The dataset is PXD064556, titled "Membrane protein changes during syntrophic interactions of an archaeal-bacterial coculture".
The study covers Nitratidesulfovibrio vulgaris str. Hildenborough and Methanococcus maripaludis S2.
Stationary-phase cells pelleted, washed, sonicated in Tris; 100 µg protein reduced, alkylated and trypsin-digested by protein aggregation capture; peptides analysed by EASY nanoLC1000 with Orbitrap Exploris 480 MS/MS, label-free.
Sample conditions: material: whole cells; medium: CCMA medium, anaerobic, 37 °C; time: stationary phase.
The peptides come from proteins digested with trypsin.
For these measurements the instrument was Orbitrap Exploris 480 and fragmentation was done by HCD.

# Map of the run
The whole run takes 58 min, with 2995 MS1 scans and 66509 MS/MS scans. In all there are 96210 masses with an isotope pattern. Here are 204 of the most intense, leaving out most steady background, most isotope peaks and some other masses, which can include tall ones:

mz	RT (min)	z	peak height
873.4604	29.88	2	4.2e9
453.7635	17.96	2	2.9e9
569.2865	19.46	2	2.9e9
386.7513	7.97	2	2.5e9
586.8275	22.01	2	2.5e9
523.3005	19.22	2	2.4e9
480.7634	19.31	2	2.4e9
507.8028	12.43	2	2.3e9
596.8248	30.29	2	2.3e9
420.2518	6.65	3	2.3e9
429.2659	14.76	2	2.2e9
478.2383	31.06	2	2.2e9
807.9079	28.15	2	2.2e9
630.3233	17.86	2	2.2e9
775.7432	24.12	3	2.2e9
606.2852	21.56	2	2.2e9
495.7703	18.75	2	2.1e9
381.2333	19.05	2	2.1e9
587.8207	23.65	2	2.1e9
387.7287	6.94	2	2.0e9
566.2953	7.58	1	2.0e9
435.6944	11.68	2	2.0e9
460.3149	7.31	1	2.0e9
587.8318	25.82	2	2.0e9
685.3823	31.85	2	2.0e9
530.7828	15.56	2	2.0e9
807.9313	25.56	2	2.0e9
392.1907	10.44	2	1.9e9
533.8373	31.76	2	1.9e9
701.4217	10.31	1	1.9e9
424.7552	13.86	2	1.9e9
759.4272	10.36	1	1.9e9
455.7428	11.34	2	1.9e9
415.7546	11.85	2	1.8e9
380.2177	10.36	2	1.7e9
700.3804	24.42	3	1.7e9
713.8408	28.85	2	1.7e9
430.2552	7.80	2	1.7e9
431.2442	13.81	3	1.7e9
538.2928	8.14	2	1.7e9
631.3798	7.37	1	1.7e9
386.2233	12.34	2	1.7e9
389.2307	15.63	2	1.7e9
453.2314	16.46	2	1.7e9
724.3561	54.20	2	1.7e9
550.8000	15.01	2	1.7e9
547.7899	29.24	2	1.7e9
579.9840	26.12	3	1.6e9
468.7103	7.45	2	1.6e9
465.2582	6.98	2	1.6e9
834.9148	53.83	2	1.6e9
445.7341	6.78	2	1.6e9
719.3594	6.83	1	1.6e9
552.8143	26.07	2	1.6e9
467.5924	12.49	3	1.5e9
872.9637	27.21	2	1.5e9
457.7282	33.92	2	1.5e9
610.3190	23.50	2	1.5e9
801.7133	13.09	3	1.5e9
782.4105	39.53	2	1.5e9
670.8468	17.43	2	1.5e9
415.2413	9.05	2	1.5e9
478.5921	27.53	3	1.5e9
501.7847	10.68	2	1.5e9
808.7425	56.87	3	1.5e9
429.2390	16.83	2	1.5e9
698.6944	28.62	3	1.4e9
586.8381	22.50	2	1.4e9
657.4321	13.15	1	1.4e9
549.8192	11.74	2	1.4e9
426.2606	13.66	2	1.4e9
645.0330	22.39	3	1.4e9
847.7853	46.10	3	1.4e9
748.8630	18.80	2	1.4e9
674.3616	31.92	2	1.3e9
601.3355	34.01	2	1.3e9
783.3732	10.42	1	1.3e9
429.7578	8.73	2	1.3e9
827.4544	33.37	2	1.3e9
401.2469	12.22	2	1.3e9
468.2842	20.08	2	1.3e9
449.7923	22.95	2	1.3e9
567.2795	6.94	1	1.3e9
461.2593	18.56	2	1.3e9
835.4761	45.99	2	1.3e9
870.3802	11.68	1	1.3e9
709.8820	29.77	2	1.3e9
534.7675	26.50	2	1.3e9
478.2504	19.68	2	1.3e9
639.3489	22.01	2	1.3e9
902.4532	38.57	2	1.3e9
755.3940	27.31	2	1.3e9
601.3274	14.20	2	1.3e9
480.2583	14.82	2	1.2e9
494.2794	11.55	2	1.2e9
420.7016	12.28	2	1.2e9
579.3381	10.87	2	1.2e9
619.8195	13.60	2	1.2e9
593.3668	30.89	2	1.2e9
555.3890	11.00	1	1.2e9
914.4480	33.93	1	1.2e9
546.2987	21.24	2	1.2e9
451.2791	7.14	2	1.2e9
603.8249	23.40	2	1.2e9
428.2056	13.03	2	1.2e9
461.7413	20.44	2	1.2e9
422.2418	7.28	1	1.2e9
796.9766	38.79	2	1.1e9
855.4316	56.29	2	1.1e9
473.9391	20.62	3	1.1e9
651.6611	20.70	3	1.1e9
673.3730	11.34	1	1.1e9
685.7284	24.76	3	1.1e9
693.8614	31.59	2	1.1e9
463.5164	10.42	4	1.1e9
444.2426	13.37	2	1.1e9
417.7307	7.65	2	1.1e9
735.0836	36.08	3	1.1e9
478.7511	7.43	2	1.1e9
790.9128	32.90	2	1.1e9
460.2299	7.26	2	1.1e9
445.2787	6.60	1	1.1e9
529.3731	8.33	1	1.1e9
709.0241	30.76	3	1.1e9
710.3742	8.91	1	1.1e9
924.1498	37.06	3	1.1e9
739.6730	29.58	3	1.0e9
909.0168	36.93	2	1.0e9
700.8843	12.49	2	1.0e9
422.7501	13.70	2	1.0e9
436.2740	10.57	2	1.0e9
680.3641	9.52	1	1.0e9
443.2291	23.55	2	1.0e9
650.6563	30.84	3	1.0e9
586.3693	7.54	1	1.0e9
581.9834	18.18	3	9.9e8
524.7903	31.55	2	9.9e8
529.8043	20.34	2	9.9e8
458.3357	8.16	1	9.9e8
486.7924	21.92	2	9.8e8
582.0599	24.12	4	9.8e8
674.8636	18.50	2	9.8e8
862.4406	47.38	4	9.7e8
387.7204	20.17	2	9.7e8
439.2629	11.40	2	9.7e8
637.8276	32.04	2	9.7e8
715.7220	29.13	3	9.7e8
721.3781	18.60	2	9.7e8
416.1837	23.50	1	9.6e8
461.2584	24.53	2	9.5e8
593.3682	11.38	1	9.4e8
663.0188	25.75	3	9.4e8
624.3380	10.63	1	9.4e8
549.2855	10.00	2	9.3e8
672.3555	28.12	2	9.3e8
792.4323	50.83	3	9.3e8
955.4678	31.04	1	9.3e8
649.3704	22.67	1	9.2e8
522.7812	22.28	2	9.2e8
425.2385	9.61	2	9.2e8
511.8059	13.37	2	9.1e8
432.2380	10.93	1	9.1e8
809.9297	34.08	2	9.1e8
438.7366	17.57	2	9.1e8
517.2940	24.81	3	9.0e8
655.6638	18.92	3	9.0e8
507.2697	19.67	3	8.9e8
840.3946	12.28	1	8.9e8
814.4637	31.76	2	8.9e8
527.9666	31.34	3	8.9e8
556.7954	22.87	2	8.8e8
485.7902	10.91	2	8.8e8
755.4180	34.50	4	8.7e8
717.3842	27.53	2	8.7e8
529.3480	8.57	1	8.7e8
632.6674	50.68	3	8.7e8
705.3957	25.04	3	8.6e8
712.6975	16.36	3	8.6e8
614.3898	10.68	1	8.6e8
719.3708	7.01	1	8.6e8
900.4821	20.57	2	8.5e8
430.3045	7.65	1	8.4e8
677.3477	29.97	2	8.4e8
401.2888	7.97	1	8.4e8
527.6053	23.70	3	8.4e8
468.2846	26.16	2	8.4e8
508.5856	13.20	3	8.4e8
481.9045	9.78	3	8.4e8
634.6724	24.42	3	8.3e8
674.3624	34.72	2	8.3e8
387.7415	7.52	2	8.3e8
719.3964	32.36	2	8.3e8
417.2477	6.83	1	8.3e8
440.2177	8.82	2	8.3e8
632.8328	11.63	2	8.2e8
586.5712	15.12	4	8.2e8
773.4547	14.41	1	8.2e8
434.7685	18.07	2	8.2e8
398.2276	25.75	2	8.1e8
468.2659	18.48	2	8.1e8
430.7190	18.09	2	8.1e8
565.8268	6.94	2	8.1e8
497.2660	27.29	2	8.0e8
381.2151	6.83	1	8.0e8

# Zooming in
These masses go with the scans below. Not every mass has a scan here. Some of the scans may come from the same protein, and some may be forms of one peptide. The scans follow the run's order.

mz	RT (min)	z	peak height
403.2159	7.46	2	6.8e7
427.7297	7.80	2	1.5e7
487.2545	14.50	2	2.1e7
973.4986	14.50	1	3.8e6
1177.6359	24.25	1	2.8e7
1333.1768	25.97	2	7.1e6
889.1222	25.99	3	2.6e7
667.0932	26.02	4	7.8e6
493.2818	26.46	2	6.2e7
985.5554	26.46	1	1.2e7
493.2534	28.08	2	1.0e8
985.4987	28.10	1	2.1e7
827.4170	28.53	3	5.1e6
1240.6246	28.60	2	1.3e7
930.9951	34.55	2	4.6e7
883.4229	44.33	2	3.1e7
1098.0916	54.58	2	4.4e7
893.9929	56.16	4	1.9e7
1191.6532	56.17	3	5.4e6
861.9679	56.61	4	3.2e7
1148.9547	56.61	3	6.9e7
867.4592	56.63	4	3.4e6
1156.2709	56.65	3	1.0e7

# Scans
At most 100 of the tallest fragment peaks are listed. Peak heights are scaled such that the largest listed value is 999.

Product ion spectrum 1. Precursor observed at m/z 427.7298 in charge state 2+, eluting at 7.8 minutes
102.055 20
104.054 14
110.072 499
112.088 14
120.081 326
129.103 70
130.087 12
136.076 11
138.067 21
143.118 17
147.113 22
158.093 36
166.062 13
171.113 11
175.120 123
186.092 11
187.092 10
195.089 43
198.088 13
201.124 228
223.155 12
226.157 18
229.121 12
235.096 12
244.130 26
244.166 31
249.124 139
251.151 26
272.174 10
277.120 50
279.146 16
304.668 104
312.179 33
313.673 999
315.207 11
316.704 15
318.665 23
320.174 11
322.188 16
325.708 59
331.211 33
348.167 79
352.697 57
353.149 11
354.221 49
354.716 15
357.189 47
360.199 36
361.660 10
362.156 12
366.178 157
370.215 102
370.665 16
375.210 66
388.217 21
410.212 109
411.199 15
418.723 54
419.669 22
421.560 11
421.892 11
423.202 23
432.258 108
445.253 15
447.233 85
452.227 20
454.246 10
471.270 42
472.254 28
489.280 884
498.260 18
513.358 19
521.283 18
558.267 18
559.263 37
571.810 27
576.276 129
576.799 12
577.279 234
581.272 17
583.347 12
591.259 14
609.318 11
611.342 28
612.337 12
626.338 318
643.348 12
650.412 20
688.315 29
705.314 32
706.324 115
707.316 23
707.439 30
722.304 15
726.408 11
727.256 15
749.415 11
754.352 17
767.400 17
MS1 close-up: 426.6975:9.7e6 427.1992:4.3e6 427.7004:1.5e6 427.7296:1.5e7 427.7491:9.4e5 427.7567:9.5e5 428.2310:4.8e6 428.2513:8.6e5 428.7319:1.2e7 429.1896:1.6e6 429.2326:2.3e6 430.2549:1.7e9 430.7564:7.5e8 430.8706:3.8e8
Match: DLHGTGVR
Confidence in the match: 99%
Other contenders: none found
Fragment assignments: 110.072: Imm-H; 112.088: Imm-R-17; 158.093: y1-17; 175.120: y1; 195.089: HG internal; 201.124: a2; 223.155: LH-28 internal; 229.121: b2; 251.151: LH internal; 304.668: y6-18^2+; 313.673: y6^2+; 331.211: y3; 348.167: b3-18; 366.178: b3; 370.215: y7^2+; 418.723: parent-18^2+; 423.202: b4; 432.258: y4; 471.270: y5-18; 472.254: y5-17; 489.280: y5; 581.272: b6; 609.318: y6-17; 626.338: y6

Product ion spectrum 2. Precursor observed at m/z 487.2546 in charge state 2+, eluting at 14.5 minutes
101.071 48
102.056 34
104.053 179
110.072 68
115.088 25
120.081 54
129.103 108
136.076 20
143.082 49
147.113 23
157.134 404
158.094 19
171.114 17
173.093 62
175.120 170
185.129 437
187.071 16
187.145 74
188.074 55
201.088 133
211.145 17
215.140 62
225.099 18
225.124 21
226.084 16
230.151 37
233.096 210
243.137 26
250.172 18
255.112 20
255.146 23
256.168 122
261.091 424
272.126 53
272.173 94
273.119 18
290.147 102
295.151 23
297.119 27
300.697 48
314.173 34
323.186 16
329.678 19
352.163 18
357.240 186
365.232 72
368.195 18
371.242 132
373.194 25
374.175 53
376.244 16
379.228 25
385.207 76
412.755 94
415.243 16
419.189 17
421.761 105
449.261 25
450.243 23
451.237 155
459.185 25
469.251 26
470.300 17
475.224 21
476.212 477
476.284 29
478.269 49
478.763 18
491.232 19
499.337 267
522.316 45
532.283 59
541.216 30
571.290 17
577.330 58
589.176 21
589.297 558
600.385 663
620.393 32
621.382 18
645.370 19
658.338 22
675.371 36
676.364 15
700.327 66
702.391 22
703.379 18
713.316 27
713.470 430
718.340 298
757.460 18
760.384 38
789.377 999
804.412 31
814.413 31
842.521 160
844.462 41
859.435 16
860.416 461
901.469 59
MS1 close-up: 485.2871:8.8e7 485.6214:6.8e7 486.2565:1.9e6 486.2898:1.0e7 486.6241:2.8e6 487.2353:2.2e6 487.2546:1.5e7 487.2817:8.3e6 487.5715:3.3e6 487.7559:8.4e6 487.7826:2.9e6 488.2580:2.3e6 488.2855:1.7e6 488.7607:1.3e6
Match: LAAELGEDR
Confidence in the match: 99%
Other contenders: none found
Fragment assignments: 102.056: Imm-E; 115.088: AA-28 internal; 143.082: AA internal; 157.134: a2; 158.094: y1-17; 171.114: LG internal; 173.093: AE-28 internal; 175.120: y1; 185.129: b2; 187.071: GE internal; 201.088: AE internal; 215.140: EL-28 internal; 225.124: EL-18 internal; 243.137: EL internal; 256.168: b3; 272.126: AAE internal; 273.119: y2-17; 290.147: y2; 295.151: y5^2+; 314.173: AEL internal; 385.207: b4; 419.189: y3; 459.185: y4-17; 476.212: y4; 571.290: y5-18; 589.297: y5; 700.327: y6-18; 718.340: y6; 789.377: y7; 860.416: y8

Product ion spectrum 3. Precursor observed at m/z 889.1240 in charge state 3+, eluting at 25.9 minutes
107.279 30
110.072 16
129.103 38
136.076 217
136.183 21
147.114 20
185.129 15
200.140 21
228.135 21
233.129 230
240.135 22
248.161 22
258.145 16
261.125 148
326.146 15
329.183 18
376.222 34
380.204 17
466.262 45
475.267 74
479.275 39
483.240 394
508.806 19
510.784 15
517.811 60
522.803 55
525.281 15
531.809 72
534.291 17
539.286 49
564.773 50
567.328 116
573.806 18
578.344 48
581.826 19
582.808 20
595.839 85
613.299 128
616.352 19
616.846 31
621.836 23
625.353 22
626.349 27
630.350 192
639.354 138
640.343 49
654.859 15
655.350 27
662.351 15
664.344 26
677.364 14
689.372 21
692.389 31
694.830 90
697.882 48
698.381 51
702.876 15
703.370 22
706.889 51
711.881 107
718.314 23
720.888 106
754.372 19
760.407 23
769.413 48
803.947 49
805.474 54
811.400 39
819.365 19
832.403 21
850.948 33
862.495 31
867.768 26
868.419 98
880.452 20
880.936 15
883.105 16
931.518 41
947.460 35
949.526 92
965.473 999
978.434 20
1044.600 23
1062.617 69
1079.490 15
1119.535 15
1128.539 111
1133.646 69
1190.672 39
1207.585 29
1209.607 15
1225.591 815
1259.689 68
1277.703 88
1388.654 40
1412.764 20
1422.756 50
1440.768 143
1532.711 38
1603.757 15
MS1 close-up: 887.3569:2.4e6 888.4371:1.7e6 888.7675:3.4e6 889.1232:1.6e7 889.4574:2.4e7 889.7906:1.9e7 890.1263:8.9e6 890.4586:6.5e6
Match: GKGHVVNLGSIAGSYPYPGGNTYGATK
Confidence in the match: 99%
Other contenders: none found
Fragment assignments: 110.072: Imm-H; 129.103: y1-18; 136.076: Imm-Y; 147.114: y1; 185.129: IA internal; 200.140: NL-28 internal; 228.135: NL internal; 233.129: YP-28 internal; 240.135: LGS-18 internal; 248.161: y2; 258.145: LGS internal; 261.125: YP internal; 326.146: PGGN internal; 329.183: GSIA internal; 376.222: y4; 380.204: b4; 466.262: b10-18^2+; 475.267: b10^2+; 479.275: b5; 483.240: y10^2+; 522.803: b11-18^2+; 531.809: b11^2+; 539.286: y5; 564.773: y11^2+; 567.328: b12^2+; 578.344: b6; 595.839: b13^2+; 613.299: y12^2+; 630.350: b14-18^2+; 639.354: b14^2+; 692.389: b7; 694.830: y13^2+; 711.881: b15-18^2+; 720.888: b15^2+; 754.372: y7; 760.407: b16-18^2+; 769.413: b16^2+; 805.474: b8; 811.400: y8; 850.948: b17^2+; 862.495: b9; 868.419: y9; 931.518: b10-18; 947.460: y10-18; 949.526: b10; 965.473: y10; 1044.600: b11-18; 1062.617: b11; 1128.539: y11; 1133.646: b12; 1190.672: b13; 1207.585: y12-18; 1209.607: b25^2+; 1225.591: y12; 1259.689: b14-18; 1277.703: b14; 1388.654: y13; 1412.764: a15; 1422.756: b15-18; 1440.768: b15; 1532.711: y15; 1603.757: y16

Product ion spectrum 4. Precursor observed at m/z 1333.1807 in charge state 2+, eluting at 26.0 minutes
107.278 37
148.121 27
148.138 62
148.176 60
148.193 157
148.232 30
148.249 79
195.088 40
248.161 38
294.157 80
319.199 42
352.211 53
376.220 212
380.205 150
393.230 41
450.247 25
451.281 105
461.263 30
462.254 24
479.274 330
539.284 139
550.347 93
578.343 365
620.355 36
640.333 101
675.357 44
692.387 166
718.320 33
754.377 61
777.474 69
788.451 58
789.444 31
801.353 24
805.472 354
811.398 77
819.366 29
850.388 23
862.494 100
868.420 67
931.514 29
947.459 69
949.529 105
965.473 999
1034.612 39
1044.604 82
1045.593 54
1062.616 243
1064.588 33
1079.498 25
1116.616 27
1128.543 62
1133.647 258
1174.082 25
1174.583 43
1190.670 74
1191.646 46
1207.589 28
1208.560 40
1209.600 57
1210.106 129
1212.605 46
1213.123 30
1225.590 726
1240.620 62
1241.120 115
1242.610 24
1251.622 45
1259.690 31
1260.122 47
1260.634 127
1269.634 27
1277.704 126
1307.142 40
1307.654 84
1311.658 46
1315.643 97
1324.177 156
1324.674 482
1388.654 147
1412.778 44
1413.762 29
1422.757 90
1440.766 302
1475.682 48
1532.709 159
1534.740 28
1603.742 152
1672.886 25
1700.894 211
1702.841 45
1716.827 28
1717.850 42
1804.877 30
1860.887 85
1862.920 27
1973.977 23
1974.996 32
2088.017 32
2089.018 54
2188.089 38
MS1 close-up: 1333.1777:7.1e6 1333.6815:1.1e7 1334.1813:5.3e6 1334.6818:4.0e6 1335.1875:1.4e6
Same neutral mass as scan 3, at another charge and at about the same time. Recurring here: scan 3's y8, y9, y10, y11, y12, y13, y15 and y16.
Match: GKGHVVNLGSIAGSYPYPGGNTYGATK
Confidence in the match: 99%
Other contenders: none found
Fragment assignments: 195.088: GH internal; 248.161: y2; 294.157: GHV internal; 319.199: y3; 352.211: a4; 376.220: y4; 380.205: b4; 450.247: HVVN internal; 451.281: a5; 461.263: b5-18; 479.274: b5; 539.284: y5; 550.347: a6; 578.343: b6; 640.333: y6; 675.357: b7-17; 692.387: b7; 754.377: y7; 777.474: a8; 788.451: b8-17; 805.472: b8; 811.398: y8; 862.494: b9; 868.420: y9; 931.514: b10-18; 947.459: y10-18; 949.529: b10; 965.473: y10; 1034.612: a11; 1044.604: b11-18; 1045.593: b11-17; 1062.616: b11; 1116.616: b12-17; 1128.543: y11; 1133.647: b12; 1174.082: b24^2+; 1174.583: b24^2+ isotope; 1190.670: b13; 1207.589: y12-18; 1208.560: y12-17; 1209.600: b25^2+; 1210.106: b25^2+ isotope; 1225.590: y12; 1240.620: y25^2+; 1241.120: y25^2+ isotope; 1251.622: b26-17^2+; 1259.690: b14-18; 1260.122: b26^2+; 1260.634: b26^2+ isotope; 1277.704: b14; 1324.177: parent-18^2+; 1324.674: parent-17^2+; 1388.654: y13; 1412.778: a15; 1422.757: b15-18; 1440.766: b15; 1475.682: y14; 1532.709: y15; 1603.742: y16; 1672.886: a17; 1700.894: b17; 1716.827: y17; 1860.887: y19; 1973.977: y20; 1974.996: y20 isotope; 2088.017: y21; 2089.018: y21 isotope

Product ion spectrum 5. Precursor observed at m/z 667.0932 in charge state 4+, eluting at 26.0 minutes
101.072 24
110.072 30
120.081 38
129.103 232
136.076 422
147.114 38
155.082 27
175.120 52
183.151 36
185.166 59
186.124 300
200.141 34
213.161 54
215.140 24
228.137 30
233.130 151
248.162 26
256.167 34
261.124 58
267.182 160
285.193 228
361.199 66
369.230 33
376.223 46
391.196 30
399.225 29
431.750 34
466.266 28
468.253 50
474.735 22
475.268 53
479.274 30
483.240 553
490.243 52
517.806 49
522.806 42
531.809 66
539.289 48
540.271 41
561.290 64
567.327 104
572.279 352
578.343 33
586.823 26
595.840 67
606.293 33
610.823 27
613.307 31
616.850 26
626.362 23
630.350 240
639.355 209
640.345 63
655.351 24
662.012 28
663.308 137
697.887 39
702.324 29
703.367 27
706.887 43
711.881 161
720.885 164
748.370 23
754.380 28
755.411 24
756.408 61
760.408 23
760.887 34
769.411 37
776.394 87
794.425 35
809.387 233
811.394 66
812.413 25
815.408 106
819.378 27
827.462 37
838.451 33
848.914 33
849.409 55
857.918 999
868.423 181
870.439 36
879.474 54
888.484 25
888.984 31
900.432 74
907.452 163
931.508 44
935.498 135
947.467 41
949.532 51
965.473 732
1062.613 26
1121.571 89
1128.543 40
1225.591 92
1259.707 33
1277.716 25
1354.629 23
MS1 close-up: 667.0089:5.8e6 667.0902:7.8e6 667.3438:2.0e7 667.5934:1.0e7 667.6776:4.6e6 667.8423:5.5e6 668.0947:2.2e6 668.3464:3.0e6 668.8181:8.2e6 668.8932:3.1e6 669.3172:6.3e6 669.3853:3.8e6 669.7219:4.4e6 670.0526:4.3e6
The same neutral mass as scan 4, at another charge and at about the same time. Shared peaks include that scan's y5, y6, y7, y8, y9, y10, y11 and y12.
Match: GKGHVVNLGSIAGSYPYPGGNTYGATK
Confidence in the match: 99%
Other contenders: none found
Fragment assignments: 110.072: Imm-H; 129.103: y1-18; 136.076: Imm-Y; 147.114: y1; 155.082: PG internal; 186.124: b2; 200.141: NL-28 internal; 228.137: NL internal; 233.130: YP-28 internal; 248.162: y2; 261.124: YP internal; 376.223: y4; 431.750: b9^2+; 466.266: b10-18^2+; 474.735: y10-17^2+; 475.268: b10^2+; 479.274: b5; 483.240: y10^2+; 522.806: b11-18^2+; 531.809: b11^2+; 539.289: y5; 567.327: b12^2+; 578.343: b6; 595.840: b13^2+; 613.307: y12^2+; 630.350: b14-18^2+; 639.355: b14^2+; 640.345: y6; 711.881: b15-18^2+; 720.885: b15^2+; 754.380: y7; 760.408: b16-18^2+; 769.411: b16^2+; 811.394: y8; 868.423: y9; 931.508: b10-18; 947.467: y10-18; 949.532: b10; 965.473: y10; 1062.613: b11; 1128.543: y11; 1225.591: y12; 1259.707: b14-18; 1277.716: b14
Another precursor seems to contribute: GKVPPGTRFEDLPDEWR, 3+, precursor 667.01. Ions: 175.120: y1; 285.193: b3; 361.199: y2; 490.243: y3; 702.324: y5; 815.408: y6

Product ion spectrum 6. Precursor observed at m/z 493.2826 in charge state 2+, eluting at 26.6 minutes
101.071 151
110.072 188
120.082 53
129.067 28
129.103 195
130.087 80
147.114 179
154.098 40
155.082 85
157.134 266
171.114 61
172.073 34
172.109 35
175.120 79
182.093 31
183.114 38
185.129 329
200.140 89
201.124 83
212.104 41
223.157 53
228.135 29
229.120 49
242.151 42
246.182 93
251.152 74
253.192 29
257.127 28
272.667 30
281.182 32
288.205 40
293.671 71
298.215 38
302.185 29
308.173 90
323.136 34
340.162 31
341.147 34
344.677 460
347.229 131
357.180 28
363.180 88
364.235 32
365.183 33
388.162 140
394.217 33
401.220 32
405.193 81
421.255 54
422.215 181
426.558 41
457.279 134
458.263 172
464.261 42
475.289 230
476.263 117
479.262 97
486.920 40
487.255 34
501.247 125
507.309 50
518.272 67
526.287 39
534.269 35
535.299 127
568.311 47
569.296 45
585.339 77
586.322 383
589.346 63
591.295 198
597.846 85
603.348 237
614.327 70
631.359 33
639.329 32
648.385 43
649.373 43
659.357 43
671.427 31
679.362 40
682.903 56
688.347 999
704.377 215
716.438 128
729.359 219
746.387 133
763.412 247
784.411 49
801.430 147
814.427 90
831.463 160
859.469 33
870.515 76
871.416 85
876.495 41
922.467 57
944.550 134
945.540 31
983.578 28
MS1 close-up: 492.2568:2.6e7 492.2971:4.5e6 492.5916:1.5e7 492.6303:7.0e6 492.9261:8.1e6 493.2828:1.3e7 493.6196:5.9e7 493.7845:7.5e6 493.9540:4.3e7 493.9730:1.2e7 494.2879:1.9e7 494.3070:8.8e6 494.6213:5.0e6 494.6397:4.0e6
Match: ALLPGMVER
Confidence in the match: 99%
Other contenders: none found
Fragment assignments: 157.134: a2; 175.120: y1; 185.129: b2; 298.215: b3; 344.677: y6^2+; 401.220: y7^2+; 534.269: y4; 591.295: y5; 688.347: y6; 784.411: y7-17; 801.430: y7
Another precursor seems to contribute: NGIHIIDLQQTVK, 3+, precursor 493.62. Ions: 147.114: y1; 172.073: b2; 246.182: y2; 347.229: y3; 422.215: b4; 475.289: y4; 535.299: b5; 603.348: y5; 648.385: b6; 716.438: y6; 763.412: b7; 831.463: y7; 876.495: b8; 944.550: y8

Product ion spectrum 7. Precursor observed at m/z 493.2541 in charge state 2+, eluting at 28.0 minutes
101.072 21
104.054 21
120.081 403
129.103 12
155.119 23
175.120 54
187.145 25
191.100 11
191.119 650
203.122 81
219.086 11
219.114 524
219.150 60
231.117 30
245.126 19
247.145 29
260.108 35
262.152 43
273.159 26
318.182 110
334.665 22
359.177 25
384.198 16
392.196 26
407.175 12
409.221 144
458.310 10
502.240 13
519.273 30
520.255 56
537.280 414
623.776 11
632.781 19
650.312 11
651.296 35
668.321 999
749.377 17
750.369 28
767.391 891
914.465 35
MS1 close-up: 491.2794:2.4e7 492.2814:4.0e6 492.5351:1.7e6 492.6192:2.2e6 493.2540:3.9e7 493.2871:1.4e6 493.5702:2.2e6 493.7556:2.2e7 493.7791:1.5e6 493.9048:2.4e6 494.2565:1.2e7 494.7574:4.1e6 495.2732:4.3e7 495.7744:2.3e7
Match: AFVMQFSR
Confidence in the match: 99%
Other contenders: none found
Fragment assignments: 101.072: Imm-Q; 104.054: Imm-M; 120.081: Imm-F; 175.120: y1; 191.119: a2; 203.122: VM-28 internal; 219.114: b2; 219.150: FV-28 internal; 231.117: VM internal; 245.126: y2-17; 247.145: FV internal; 260.108: MQ internal; 262.152: y2; 318.182: b3; 334.665: y5^2+; 359.177: VMQ internal; 384.198: y6^2+; 392.196: y3-17; 407.175: MQF internal; 409.221: y3; 519.273: y4-18; 520.255: y4-17; 537.280: y4; 650.312: y5-18; 651.296: y5-17; 668.321: y5; 749.377: y6-18; 750.369: y6-17; 767.391: y6; 914.465: y7

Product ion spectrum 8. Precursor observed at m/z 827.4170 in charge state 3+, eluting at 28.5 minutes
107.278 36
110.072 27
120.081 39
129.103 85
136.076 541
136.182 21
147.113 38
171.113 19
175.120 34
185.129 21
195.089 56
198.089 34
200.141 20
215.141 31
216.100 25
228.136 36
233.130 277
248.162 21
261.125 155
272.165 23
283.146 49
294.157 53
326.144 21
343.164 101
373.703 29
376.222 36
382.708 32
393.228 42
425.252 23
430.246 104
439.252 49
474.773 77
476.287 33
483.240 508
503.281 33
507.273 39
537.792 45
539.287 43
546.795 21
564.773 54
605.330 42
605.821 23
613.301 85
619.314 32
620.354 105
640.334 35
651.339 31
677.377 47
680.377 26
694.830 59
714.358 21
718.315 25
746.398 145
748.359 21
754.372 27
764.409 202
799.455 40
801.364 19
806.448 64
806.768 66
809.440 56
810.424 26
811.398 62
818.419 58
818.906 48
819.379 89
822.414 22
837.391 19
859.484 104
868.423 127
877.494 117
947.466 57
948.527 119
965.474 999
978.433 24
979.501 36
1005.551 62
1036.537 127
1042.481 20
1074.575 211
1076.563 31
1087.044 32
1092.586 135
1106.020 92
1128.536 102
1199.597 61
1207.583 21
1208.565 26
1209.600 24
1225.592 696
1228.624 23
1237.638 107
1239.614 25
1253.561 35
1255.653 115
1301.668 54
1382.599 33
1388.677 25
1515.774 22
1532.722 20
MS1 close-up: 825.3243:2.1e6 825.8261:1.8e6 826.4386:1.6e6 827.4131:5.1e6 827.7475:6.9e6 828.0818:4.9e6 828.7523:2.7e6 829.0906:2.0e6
Relative to scan 5, this peptide measures about 185.11 Da lighter. Shared peaks include scan 5's y7, y8, y9, y10, y10^2+, y11, y12 and y12^2+. Shifted by that mass, divided by the ion's charge: that scan's b5 to 294.157 (b3 here), b6 to 393.228 (b4 here), b10 to 764.409 (b8 here), b10^2+ to 382.708 (b8^2+ here), b11 to 877.494 (b9 here).
Match: GHVVNLGSIAGSYPYPGGNTYGATK
Confidence in the match: 99%
Other contenders: none found
Fragment assignments: 110.072: Imm-H; 129.103: y1-18; 136.076: Imm-Y; 147.113: y1; 171.113: LG internal; 185.129: IA internal; 195.089: b2; 198.089: NT-18 internal; 200.141: NL-28 internal; 216.100: NT internal; 228.136: NL internal; 233.130: YP-28 internal; 248.162: y2; 261.125: YP internal; 272.165: SIA internal; 294.157: b3; 373.703: b8-18^2+; 376.222: y4; 382.708: b8^2+; 393.228: b4; 430.246: b9-18^2+; 439.252: b9^2+; 474.773: b10^2+; 483.240: y10^2+; 503.281: b11^2+; 507.273: b5; 537.792: b12-18^2+; 539.287: y5; 546.795: b12^2+; 564.773: y11^2+; 613.301: y12^2+; 620.354: b6; 640.334: y6; 677.377: b7; 694.830: y13^2+; 746.398: b8-18; 754.372: y7; 764.409: b8; 811.398: y8; 859.484: b9-18; 868.423: y9; 877.494: b9; 947.466: y10-18; 948.527: b10; 965.474: y10; 1005.551: b11; 1074.575: b12-18; 1092.586: b12; 1128.536: y11; 1207.583: y12-18; 1208.565: y12-17; 1225.592: y12; 1237.638: b13-18; 1255.653: b13; 1515.774: b15; 1532.722: y15

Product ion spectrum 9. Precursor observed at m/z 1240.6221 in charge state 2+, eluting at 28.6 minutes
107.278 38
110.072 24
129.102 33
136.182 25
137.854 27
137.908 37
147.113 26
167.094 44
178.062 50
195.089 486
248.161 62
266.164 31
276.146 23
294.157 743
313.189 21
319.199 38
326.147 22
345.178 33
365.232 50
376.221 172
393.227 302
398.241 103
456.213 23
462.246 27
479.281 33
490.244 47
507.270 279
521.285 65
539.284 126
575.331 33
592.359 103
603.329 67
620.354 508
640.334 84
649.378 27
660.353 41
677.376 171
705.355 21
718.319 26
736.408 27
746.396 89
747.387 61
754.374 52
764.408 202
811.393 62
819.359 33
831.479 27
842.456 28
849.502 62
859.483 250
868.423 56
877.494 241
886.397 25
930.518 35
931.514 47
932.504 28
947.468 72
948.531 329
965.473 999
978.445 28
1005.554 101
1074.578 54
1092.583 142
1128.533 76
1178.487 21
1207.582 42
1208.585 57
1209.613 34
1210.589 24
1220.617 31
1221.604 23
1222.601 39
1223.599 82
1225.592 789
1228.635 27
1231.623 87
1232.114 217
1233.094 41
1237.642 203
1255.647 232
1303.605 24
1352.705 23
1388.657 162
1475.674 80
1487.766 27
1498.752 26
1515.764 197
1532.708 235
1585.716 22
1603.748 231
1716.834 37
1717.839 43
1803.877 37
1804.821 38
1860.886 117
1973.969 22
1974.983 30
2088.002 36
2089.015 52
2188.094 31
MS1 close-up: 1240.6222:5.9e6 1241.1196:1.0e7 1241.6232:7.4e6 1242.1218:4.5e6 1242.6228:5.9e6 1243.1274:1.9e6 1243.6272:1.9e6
The same neutral mass as scan 8, at another charge and at about the same time. The peaks in common include that scan's y6, y7, y8, y9, y10, y11, y12 and y15.
Match: GHVVNLGSIAGSYPYPGGNTYGATK
Confidence in the match: 99%
Other contenders: none found
Fragment assignments: 110.072: Imm-H; 129.102: y1-18; 147.113: y1; 167.094: a2; 195.089: b2; 248.161: y2; 266.164: a3; 276.146: b3-18; 294.157: b3; 313.189: VVN internal; 319.199: y3; 326.147: PGGN internal; 365.232: a4; 376.221: y4; 393.227: b4; 490.244: b5-17; 507.270: b5; 539.284: y5; 592.359: a6; 603.329: b6-17; 620.354: b6; 640.334: y6; 649.378: a7; 660.353: b7-17; 677.376: b7; 736.408: a8; 746.396: b8-18; 747.387: b8-17; 754.374: y7; 764.408: b8; 811.393: y8; 849.502: a9; 859.483: b9-18; 868.423: y9; 877.494: b9; 930.518: b10-18; 947.468: y10-18; 948.531: b10; 965.473: y10; 1005.554: b11; 1074.578: b12-18; 1092.583: b12; 1128.533: y11; 1207.582: y12-18; 1208.585: y12-18 isotope; 1225.592: y12; 1231.623: parent-18^2+; 1232.114: parent-17^2+; 1237.642: b13-18; 1255.647: b13; 1352.705: b14; 1388.657: y13; 1475.674: y14; 1487.766: a15; 1498.752: b15-17; 1515.764: b15; 1532.708: y15; 1603.748: y16; 1716.834: y17; 1717.839: y17 isotope; 1803.877: y18; 1860.886: y19; 1973.969: y20; 1974.983: y20 isotope; 2088.002: y21; 2089.015: y21 isotope

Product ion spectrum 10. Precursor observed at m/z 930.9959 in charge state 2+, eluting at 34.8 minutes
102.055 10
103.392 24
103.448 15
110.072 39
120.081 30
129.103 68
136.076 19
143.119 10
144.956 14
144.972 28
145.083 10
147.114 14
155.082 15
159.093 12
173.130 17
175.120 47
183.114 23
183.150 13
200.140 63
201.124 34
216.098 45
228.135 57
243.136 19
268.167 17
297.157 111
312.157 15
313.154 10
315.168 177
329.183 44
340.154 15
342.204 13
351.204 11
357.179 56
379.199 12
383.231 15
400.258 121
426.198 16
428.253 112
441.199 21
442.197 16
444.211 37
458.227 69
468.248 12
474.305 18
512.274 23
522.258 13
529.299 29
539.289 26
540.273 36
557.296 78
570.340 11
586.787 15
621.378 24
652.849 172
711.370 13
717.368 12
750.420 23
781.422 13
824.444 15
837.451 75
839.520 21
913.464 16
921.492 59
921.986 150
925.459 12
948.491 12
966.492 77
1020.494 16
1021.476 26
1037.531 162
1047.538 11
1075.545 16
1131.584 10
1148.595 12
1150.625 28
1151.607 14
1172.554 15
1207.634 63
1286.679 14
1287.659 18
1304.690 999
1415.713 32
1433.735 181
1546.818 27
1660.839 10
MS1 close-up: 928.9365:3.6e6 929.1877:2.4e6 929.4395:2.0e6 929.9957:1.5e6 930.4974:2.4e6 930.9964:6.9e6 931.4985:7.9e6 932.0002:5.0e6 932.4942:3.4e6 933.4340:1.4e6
Match: VTNIEPGLAESEFSVIR
Confidence in the match: 99%
Other contenders: none found
Fragment assignments: 102.055: Imm-E; 120.081: Imm-F; 155.082: PG internal; 173.130: a2; 175.120: y1; 183.114: b2-18; 200.140: NI-28 internal; 201.124: b2; 216.098: TN internal; 228.135: NI internal; 243.136: IE internal; 268.167: PGL internal; 297.157: b3-18; 315.168: b3; 329.183: TNI internal; 357.179: NIE internal; 400.258: a4; 428.253: b4; 458.227: TNIE internal; 468.248: PGLAE internal; 474.305: y4; 529.299: a5; 539.289: b5-18; 540.273: b5-17; 557.296: b5; 621.378: y5; 652.849: y12^2+; 711.370: b7; 717.368: y13^2+; 750.420: y6; 837.451: y7; 921.986: parent-18^2+; 948.491: y8-18; 966.492: y8; 1037.531: y9; 1150.625: y10; 1207.634: y11; 1286.679: y12-18; 1287.659: y12-17; 1304.690: y12; 1415.713: y13-18; 1433.735: y13; 1546.818: y14

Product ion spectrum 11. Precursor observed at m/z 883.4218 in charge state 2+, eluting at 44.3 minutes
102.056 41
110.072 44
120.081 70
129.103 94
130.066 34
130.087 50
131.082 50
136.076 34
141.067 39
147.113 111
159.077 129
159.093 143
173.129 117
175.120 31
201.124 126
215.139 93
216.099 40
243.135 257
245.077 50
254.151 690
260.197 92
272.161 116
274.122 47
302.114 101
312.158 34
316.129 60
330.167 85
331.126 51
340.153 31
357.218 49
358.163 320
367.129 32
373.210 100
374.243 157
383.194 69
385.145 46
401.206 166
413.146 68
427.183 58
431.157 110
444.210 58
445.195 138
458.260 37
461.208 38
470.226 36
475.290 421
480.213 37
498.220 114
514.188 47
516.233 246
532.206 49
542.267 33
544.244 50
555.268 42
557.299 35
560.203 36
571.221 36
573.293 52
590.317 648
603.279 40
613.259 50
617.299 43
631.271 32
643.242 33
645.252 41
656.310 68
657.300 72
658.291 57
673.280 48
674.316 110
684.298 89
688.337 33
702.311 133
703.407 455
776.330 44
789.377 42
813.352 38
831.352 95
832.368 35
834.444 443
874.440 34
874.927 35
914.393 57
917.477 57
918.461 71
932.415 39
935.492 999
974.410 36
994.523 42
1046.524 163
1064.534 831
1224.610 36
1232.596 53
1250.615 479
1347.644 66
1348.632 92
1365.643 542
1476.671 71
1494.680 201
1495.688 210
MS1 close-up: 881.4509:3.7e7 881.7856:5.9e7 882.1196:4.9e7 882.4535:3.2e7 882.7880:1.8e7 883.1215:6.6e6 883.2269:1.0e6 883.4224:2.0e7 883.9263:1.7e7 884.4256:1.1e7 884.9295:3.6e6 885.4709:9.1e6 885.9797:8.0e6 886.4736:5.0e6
Match: ASLEDWETMIDTNLK
Confidence in the match: 99%
Other contenders: none found
Fragment assignments: 102.056: Imm-E; 129.103: y1-18; 130.087: y1-17; 131.082: a2; 141.067: b2-18; 147.113: y1; 159.077: b2; 159.093: Imm-W; 173.129: SL-28 internal; 201.124: SL internal; 215.139: LE-28 internal; 216.099: TN internal; 243.135: LE internal; 245.077: ED internal; 254.151: b3-18; 260.197: y2; 272.161: b3; 274.122: DW-28 internal; 302.114: DW internal; 312.158: SLE-18 internal; 316.129: WE internal; 330.167: SLE internal; 331.126: DTN internal; 340.153: LED-18 internal; 357.218: y3-17; 358.163: LED internal; 373.210: a4; 374.243: y3; 383.194: b4-18; 401.206: b4; 413.146: EDW-18 internal; 431.157: EDW internal; 444.210: IDTN internal; 445.195: SLED internal; 458.260: y4-17; 461.208: TMID internal; 475.290: y4; 498.220: b5-18; 516.233: b5; 532.206: DWET internal; 544.244: LEDW internal; 560.203: EDWE internal; 573.293: y5-17; 590.317: y5; 617.299: y10-17^2+; 674.316: y11-18^2+; 684.298: b6-18; 702.311: b6; 703.407: y6; 813.352: b7-18; 831.352: b7; 834.444: y7; 914.393: b8-18; 917.477: y8-18; 918.461: y8-17; 935.492: y8; 1046.524: y9-18; 1064.534: y9; 1232.596: y10-18; 1250.615: y10; 1347.644: y11-18; 1365.643: y11; 1476.671: y12-18; 1494.680: y12; 1495.688: y12 isotope

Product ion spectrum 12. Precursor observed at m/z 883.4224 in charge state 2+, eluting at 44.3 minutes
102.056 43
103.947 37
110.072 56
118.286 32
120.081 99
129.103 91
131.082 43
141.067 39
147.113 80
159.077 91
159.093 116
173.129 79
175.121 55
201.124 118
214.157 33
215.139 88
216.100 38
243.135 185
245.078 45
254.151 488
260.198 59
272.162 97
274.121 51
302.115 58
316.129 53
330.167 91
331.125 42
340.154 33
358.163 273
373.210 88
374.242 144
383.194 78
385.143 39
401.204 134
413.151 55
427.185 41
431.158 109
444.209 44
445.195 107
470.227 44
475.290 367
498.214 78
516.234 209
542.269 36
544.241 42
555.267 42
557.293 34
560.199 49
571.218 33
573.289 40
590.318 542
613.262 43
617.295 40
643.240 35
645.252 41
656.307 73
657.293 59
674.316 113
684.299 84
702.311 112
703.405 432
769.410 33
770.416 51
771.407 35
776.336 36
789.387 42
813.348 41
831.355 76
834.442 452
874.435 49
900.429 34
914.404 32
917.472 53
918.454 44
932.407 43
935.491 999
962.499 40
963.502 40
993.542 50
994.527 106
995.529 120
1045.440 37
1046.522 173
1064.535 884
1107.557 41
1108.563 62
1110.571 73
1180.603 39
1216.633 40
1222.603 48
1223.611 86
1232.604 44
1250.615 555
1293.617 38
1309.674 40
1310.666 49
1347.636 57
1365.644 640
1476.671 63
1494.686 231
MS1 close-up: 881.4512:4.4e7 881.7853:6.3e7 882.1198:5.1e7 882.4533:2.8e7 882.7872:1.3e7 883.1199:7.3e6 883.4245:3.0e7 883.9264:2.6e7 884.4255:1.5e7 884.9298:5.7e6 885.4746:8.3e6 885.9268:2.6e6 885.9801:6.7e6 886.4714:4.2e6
The same precursor as scan 11 and at about the same time. Recurring here: scan 11's y5, y6, y7, y8, y9, y10, y11 and y12.
Match: ASLEDWETMIDTNLK
Confidence in the match: 99%
Other contenders: none found
Fragment assignments: 102.056: Imm-E; 129.103: y1-18; 131.082: a2; 141.067: b2-18; 147.113: y1; 159.077: b2; 159.093: Imm-W; 173.129: SL-28 internal; 201.124: SL internal; 215.139: LE-28 internal; 216.100: TN internal; 243.135: LE internal; 245.078: ED internal; 254.151: b3-18; 260.198: y2; 272.162: b3; 274.121: DW-28 internal; 302.115: DW internal; 316.129: WE internal; 330.167: SLE internal; 331.125: DTN internal; 340.154: LED-18 internal; 358.163: LED internal; 373.210: a4; 374.242: y3; 383.194: b4-18; 401.204: b4; 431.158: EDW internal; 444.209: IDTN internal; 445.195: SLED internal; 475.290: y4; 516.234: b5; 544.241: LEDW internal; 560.199: EDWE internal; 573.289: y5-17; 590.318: y5; 617.295: y10-17^2+; 674.316: y11-18^2+; 684.299: b6-18; 702.311: b6; 703.405: y6; 813.348: b7-18; 831.355: b7; 834.442: y7; 917.472: y8-18; 932.407: b8; 935.491: y8; 1045.440: b9-18; 1046.522: y9-18; 1064.535: y9; 1232.604: y10-18; 1250.615: y10; 1347.636: y11-18; 1365.644: y11; 1476.671: y12-18; 1494.686: y12

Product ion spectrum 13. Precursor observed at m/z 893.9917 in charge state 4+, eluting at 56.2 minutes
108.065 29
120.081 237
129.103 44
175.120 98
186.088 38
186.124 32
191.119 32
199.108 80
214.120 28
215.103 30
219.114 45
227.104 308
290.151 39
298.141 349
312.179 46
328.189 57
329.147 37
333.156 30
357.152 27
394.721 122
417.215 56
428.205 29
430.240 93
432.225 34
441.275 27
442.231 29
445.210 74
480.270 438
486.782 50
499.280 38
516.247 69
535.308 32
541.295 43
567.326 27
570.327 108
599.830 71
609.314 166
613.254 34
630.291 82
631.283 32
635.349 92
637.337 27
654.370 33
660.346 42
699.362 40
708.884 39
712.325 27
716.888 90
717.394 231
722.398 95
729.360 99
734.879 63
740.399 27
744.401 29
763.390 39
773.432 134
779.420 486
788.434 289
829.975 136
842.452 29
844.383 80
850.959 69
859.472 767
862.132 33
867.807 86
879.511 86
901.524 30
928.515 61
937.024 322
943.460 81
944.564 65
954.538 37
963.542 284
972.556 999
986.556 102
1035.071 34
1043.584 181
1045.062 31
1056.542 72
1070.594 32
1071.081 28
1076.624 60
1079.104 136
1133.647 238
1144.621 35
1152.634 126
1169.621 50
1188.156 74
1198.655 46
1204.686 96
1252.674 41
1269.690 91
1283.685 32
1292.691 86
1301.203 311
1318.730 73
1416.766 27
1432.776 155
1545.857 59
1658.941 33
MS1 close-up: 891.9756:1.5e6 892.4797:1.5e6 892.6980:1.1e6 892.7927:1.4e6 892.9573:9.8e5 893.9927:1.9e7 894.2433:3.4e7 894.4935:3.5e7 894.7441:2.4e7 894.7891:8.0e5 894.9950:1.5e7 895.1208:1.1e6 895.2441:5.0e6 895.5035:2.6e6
Match: KAVEAAFAALPEAFANVDVLINNAGLALGLEPAHR
Confidence in the match: 99%
Other contenders: none found
Fragment assignments: 120.081: Imm-F; 175.120: y1; 186.088: AN internal; 186.124: NV-28 internal; 191.119: AF-28 internal; 199.108: PE-28 internal; 214.120: NV internal; 215.103: VD internal; 219.114: AF internal; 227.104: PE internal; 290.151: AAF internal; 298.141: PEA internal; 312.179: y2; 328.189: DVL internal; 329.147: NVD internal; 333.156: FAN internal; 357.152: NNAG internal; 394.721: b8^2+; 430.240: b9^2+; 432.225: FANV internal; 441.275: DVLI internal; 445.210: PEAF internal; 480.270: y4; 486.782: b10^2+; 516.247: PEAFA internal; 535.308: b11^2+; 567.326: y11^2+; 570.327: b6; 599.830: b12^2+; 609.314: y5; 630.291: PEAFAN internal; 635.349: b13^2+; 708.884: b14^2+; 716.888: y14^2+; 717.394: b7; 722.398: y6; 744.401: b15^2+; 773.432: y15^2+; 779.420: y7; 788.434: b8; 829.975: y16^2+; 842.452: b9-17; 850.959: b17^2+; 859.472: b9; 867.807: y25^3+; 879.511: y17^2+; 928.515: y18-17^2+; 937.024: y18^2+; 944.564: a10; 954.538: b10-18; 963.542: y9; 972.556: b10; 986.556: y19^2+; 1035.071: y20-17^2+; 1043.584: y20^2+; 1070.594: y21-17^2+; 1071.081: b21^2+; 1076.624: y10; 1079.104: y21^2+; 1133.647: y11; 1152.634: y22^2+; 1188.156: y23^2+; 1198.655: b12; 1204.686: y12; 1252.674: y24^2+; 1269.690: b13; 1292.691: y25-17^2+; 1301.203: y25^2+; 1318.730: y13; 1416.766: b14; 1432.776: y14; 1545.857: y15; 1658.941: y16

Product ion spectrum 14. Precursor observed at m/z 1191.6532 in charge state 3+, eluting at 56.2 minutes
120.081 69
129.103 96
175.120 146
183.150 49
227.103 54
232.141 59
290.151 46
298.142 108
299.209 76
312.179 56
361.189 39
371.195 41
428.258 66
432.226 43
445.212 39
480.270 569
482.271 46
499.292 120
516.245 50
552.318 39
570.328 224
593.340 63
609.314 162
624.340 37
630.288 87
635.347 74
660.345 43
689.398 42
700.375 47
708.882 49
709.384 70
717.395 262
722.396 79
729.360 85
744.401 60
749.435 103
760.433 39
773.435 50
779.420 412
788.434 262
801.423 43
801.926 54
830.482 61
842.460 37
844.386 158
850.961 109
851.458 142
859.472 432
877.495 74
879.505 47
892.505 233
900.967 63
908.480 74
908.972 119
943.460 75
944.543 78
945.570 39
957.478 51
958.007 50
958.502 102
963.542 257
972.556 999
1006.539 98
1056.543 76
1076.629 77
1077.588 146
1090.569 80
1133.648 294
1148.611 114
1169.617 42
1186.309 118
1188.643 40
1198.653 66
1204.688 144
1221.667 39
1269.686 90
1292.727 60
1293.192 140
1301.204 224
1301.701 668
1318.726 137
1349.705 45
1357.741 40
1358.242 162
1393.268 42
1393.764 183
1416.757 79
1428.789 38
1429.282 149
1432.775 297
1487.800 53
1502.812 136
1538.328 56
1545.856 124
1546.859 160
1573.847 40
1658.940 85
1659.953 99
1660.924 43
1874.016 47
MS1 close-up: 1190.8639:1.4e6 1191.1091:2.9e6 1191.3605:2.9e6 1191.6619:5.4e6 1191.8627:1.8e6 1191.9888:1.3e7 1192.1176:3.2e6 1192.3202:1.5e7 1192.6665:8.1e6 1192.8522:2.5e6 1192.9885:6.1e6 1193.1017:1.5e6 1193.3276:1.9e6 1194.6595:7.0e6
Same neutral mass as scan 13, at another charge and at about the same time. Shared peaks include scan 13's y12, y13, y14, y15, y15^2+, y16, y17^2+ and y25^2+.
Match: KAVEAAFAALPEAFANVDVLINNAGLALGLEPAHR
Confidence in the match: 99%
Other contenders: none found
Fragment assignments: 120.081: Imm-F; 175.120: y1; 227.103: PE internal; 290.151: AAF internal; 298.142: PEA internal; 299.209: b3; 312.179: y2; 361.189: AAFA internal; 371.195: AVEA internal; 428.258: b4; 432.226: FANV internal; 445.212: PEAF internal; 480.270: y4; 482.271: y9^2+; 499.292: b5; 516.245: PEAFA internal; 552.318: b6-18; 570.328: b6; 609.314: y5; 630.288: PEAFAN internal; 635.347: b13^2+; 689.398: a7; 700.375: b7-17; 708.882: b14^2+; 709.384: b14^2+ isotope; 717.395: b7; 722.396: y6; 744.401: b15^2+; 773.435: y15^2+; 779.420: y7; 788.434: b8; 801.423: b16^2+; 801.926: b16^2+ isotope; 850.961: b17^2+; 851.458: b17^2+ isotope; 859.472: b9; 879.505: y17^2+; 892.505: y8; 908.480: b18^2+; 958.007: b19^2+; 958.502: b19^2+ isotope; 963.542: y9; 972.556: b10; 1076.629: y10; 1133.648: y11; 1198.653: b12; 1204.688: y12; 1269.686: b13; 1301.204: y25^2+; 1301.701: y13-17; 1318.726: y13; 1357.741: y26^2+; 1393.268: y27^2+; 1416.757: b14; 1428.789: y28^2+; 1432.775: y14; 1487.800: b15; 1538.328: b31-18^2+; 1545.856: y15; 1546.859: y15 isotope; 1658.940: y16; 1659.953: y16 isotope

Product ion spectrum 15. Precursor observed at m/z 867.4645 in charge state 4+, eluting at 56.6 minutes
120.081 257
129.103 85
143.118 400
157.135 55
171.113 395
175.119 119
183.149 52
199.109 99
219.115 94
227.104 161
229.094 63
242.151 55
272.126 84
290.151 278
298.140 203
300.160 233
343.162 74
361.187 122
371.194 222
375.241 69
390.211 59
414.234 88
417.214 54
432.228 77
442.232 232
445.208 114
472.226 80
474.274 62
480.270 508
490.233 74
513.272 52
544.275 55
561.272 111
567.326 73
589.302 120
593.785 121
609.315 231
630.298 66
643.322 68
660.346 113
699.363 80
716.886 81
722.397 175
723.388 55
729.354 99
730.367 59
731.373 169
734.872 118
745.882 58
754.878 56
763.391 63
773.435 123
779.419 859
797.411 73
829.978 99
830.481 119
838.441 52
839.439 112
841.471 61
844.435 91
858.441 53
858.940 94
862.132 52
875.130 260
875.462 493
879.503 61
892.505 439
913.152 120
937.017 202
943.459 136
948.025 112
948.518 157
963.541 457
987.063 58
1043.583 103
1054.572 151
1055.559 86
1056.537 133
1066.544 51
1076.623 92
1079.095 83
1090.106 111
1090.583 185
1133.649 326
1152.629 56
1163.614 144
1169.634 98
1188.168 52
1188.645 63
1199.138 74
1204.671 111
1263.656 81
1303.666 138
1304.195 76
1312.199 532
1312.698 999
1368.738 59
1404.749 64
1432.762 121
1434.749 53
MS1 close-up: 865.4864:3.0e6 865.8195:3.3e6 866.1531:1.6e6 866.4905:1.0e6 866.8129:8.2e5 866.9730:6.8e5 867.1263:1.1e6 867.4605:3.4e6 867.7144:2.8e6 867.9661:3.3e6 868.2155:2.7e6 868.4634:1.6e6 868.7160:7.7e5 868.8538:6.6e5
Compared with scan 13, this peptide measures about 106.11 Da lighter. The peaks in common include scan 13's y11, y11^2+, y12, y14, y14^2+, y15^2+, y16^2+ and y17^2+.
Match: AVEAAFAALPEAFANVDVLINNAGLALGLEPAHR with a sodium ion in place of a proton (+21.982 Da) (unlocalised)
Confidence in the match: 90%
Other contenders: none found
Fragment assignments: 120.081: Imm-F; 143.118: a2; 171.113: b2; 175.119: y1; 199.109: PE-28 internal; 219.115: AF internal; 227.104: PE internal; 229.094: NN internal; 242.151: AGL internal; 272.126: EAA internal; 290.151: AAF internal; 298.140: PEA internal; 300.160: b3; 361.187: AAFA internal; 371.194: b4; 390.211: y7^2+; 414.234: a5; 432.228: FANV internal; 442.232: b5; 445.208: PEAF internal; 480.270: y4; 567.326: y11^2+; 589.302: b6; 609.315: y5; 660.346: b7; 716.886: y14^2+; 722.397: y6; 731.373: b8; 773.435: y15^2+; 779.419: y7; 829.978: y16^2+; 830.481: y16^2+ isotope; 875.130: y25^3+; 875.462: y8-17; 879.503: y17^2+; 892.505: y8; 948.025: y18^2+; 948.518: y18^2+ isotope; 963.541: y9; 1054.572: y20^2+; 1076.623: y10; 1133.649: y11; 1163.614: y22^2+; 1199.138: y23^2+; 1204.671: y12; 1263.656: y24^2+; 1303.666: y25-17^2+; 1312.199: y25^2+; 1312.698: y25^2+ isotope; 1368.738: y26^2+; 1432.762: y14

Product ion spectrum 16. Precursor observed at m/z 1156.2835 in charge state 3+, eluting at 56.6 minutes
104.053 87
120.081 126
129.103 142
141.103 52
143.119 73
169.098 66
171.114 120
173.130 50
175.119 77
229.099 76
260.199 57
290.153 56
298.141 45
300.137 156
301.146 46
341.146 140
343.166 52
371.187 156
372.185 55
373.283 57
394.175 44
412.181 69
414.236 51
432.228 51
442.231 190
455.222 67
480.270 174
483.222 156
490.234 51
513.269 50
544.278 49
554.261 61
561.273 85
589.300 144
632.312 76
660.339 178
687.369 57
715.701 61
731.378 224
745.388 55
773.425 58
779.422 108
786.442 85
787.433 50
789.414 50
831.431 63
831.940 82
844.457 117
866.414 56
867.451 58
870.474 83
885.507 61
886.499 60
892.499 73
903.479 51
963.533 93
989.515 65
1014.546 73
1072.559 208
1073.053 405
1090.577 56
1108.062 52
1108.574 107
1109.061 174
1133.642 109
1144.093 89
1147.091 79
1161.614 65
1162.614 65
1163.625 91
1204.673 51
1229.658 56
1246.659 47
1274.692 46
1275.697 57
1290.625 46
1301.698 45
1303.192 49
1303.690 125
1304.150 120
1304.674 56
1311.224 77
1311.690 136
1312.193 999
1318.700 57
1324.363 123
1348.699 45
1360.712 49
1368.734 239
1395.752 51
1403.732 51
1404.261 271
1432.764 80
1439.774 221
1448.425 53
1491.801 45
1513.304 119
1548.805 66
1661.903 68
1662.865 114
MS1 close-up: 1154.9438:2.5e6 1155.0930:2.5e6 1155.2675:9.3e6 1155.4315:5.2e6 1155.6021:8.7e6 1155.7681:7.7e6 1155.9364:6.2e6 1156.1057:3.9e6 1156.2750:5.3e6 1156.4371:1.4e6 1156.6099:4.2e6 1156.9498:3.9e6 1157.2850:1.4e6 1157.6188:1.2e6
The same neutral mass as scan 15, at another charge and at about the same time. Shared peaks include that scan's y9, y11, y12, y14, y15^2+, y22^2+, y25^2+ and y26^2+.
Match: AVEAAFAALPEAFANVDVLINNAGLALGLEPAHR and a sodium ion in place of a proton (+21.982 Da), position not fixed by the fragments
Confidence in the match: 90%
Other contenders: none found
Fragment assignments: 120.081: Imm-F; 141.103: PA-28 internal; 143.119: a2; 169.098: PA internal; 171.114: b2; 175.119: y1; 290.153: AAF internal; 298.141: PEA internal; 371.187: b4; 414.236: a5; 432.228: FANV internal; 442.231: b5; 480.270: y4; 589.300: b6; 660.339: b7; 731.378: b8; 773.425: y15^2+; 779.422: y7; 844.457: b9; 892.499: y8; 963.533: y9; 1133.642: y11; 1163.625: y22^2+; 1204.673: y12; 1301.698: y13-17; 1303.192: y25-18^2+; 1303.690: y25-17^2+; 1312.193: y25^2+; 1318.700: y13; 1368.734: y26^2+; 1395.752: y27-17^2+; 1404.261: y27^2+; 1432.764: y14; 1439.774: y28^2+; 1513.304: y29^2+; 1548.805: y30^2+

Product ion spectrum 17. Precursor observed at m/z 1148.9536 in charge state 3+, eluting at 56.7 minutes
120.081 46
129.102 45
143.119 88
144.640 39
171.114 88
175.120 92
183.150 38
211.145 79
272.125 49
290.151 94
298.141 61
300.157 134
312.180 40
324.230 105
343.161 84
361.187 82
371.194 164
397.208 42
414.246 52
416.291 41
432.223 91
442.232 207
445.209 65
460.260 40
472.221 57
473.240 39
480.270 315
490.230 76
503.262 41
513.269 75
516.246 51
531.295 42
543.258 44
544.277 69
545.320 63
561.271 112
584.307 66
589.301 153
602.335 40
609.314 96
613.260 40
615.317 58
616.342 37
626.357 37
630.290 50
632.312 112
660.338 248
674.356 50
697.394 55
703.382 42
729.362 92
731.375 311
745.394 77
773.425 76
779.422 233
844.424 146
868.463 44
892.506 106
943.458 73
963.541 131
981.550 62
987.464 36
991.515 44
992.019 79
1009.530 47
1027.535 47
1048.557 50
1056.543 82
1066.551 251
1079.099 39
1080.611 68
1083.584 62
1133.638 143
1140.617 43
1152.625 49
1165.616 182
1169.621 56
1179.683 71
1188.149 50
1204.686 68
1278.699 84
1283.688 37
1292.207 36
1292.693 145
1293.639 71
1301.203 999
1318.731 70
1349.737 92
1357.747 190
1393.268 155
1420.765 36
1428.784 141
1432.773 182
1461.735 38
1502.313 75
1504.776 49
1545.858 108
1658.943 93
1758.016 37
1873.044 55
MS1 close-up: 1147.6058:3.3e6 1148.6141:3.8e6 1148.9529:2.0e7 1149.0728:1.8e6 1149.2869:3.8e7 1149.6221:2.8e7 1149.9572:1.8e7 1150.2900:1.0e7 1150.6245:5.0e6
Compared with scan 16, this peptide measures about 21.99 Da lighter. Recurring here: scan 16's y4, y7, y8, y9, y11, y12, y14 and y15^2+. Moved by the same mass, divided by the ion's charge: that scan's y22^2+ to 1152.625, y25^2+ to 1301.203, y26^2+ to 1357.747, y27^2+ to 1393.268, y28^2+ to 1428.784.
Match: AVEAAFAALPEAFANVDVLINNAGLALGLEPAHR
Confidence in the match: 99%
Other contenders: none found
Fragment assignments: 120.081: Imm-F; 143.119: a2; 171.114: b2; 175.120: y1; 272.125: EAA internal; 290.151: AAF internal; 298.141: PEA internal; 300.157: b3; 312.180: y2; 361.187: AAFA internal; 371.194: b4; 397.208: GLEP internal; 432.223: FANV internal; 442.232: b5; 445.209: PEAF internal; 480.270: y4; 516.246: PEAFA internal; 589.301: b6; 609.314: y5; 630.290: PEAFAN internal; 660.338: b7; 703.382: a8; 731.375: b8; 773.425: y15^2+; 779.422: y7; 892.506: y8; 963.541: y9; 1079.099: y21^2+; 1133.638: y11; 1152.625: y22^2+; 1188.149: y23^2+; 1204.686: y12; 1292.693: y25-17^2+; 1301.203: y25^2+; 1318.731: y13; 1357.747: y26^2+; 1393.268: y27^2+; 1428.784: y28^2+; 1432.773: y14; 1502.313: y29^2+; 1545.858: y15; 1658.943: y16; 1758.016: y17; 1873.044: y18
Another precursor seems to contribute: IPLLGQEMVVVKLDTDDDLAIVGTEAYEGVIK, 3+, precursor 1148.62. Ions: 211.145: b2; 324.230: b3; 416.291: y4; 981.550: b9; 1009.530: y9; 1066.551: y10; 1080.611: b10; 1165.616: y11; 1179.683: b11; 1278.699: y12; 1349.737: y13

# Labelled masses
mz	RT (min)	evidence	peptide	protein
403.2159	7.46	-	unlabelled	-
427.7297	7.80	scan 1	DLHGTGVR	Oxidoreductase, short-chain dehydrogenase/reductase family (Q72B54)
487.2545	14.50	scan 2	LAAELGEDR	Oxidoreductase, short-chain dehydrogenase/reductase family (Q72B54)
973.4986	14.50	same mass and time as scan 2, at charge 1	LAAELGEDR	Oxidoreductase, short-chain dehydrogenase/reductase family (Q72B54)
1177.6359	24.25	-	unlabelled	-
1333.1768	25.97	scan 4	GKGHVVNLGSIAGSYPYPGGNTYGATK	Oxidoreductase, short-chain dehydrogenase/reductase family (Q72B54)
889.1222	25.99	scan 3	GKGHVVNLGSIAGSYPYPGGNTYGATK	Oxidoreductase, short-chain dehydrogenase/reductase family (Q72B54)
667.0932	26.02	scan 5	GKGHVVNLGSIAGSYPYPGGNTYGATK	Oxidoreductase, short-chain dehydrogenase/reductase family (Q72B54)
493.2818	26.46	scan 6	ALLPGMVER	Oxidoreductase, short-chain dehydrogenase/reductase family (Q72B54)
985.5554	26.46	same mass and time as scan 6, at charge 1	ALLPGMVER	Oxidoreductase, short-chain dehydrogenase/reductase family (Q72B54)
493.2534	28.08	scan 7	AFVMQFSR	Oxidoreductase, short-chain dehydrogenase/reductase family (Q72B54)
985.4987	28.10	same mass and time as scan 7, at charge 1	AFVMQFSR	Oxidoreductase, short-chain dehydrogenase/reductase family (Q72B54)
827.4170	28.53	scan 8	GHVVNLGSIAGSYPYPGGNTYGATK	Oxidoreductase, short-chain dehydrogenase/reductase family (Q72B54)
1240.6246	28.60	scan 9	GHVVNLGSIAGSYPYPGGNTYGATK	Oxidoreductase, short-chain dehydrogenase/reductase family (Q72B54)
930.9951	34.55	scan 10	VTNIEPGLAESEFSVIR	Oxidoreductase, short-chain dehydrogenase/reductase family (Q72B54)
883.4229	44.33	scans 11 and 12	ASLEDWETMIDTNLK	Oxidoreductase, short-chain dehydrogenase/reductase family (Q72B54)
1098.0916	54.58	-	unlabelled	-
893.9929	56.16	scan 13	KAVEAAFAALPEAFANVDVLINNAGLALGLEPAHR	Oxidoreductase, short-chain dehydrogenase/reductase family (Q72B54)
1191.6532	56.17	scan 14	KAVEAAFAALPEAFANVDVLINNAGLALGLEPAHR	Oxidoreductase, short-chain dehydrogenase/reductase family (Q72B54)
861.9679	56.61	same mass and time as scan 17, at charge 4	AVEAAFAALPEAFANVDVLINNAGLALGLEPAHR	Oxidoreductase, short-chain dehydrogenase/reductase family (Q72B54)
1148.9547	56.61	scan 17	AVEAAFAALPEAFANVDVLINNAGLALGLEPAHR	Oxidoreductase, short-chain dehydrogenase/reductase family (Q72B54)
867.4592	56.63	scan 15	AVEAAFAALPEAFANVDVLINNAGLALGLEPAHR with a sodium ion in place of a proton (+21.982 Da); the site is not settled	Oxidoreductase, short-chain dehydrogenase/reductase family (Q72B54)
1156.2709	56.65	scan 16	AVEAAFAALPEAFANVDVLINNAGLALGLEPAHR, carrying a sodium ion in place of a proton (+21.982 Da) at an undetermined site	Oxidoreductase, short-chain dehydrogenase/reductase family (Q72B54)

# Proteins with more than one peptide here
- Scans 1, 2, 3, 4, 5, 6, 7, 8, 9, 10, 11, 12, 13, 14, 15, 16 and 17: 10 peptides of Oxidoreductase, short-chain dehydrogenase/reductase family (DVU_1784, Q72B54, Nitratidesulfovibrio vulgaris). These scans cover residues 42-50, 62-111, 119-162 and 167-191 of its 253 residues.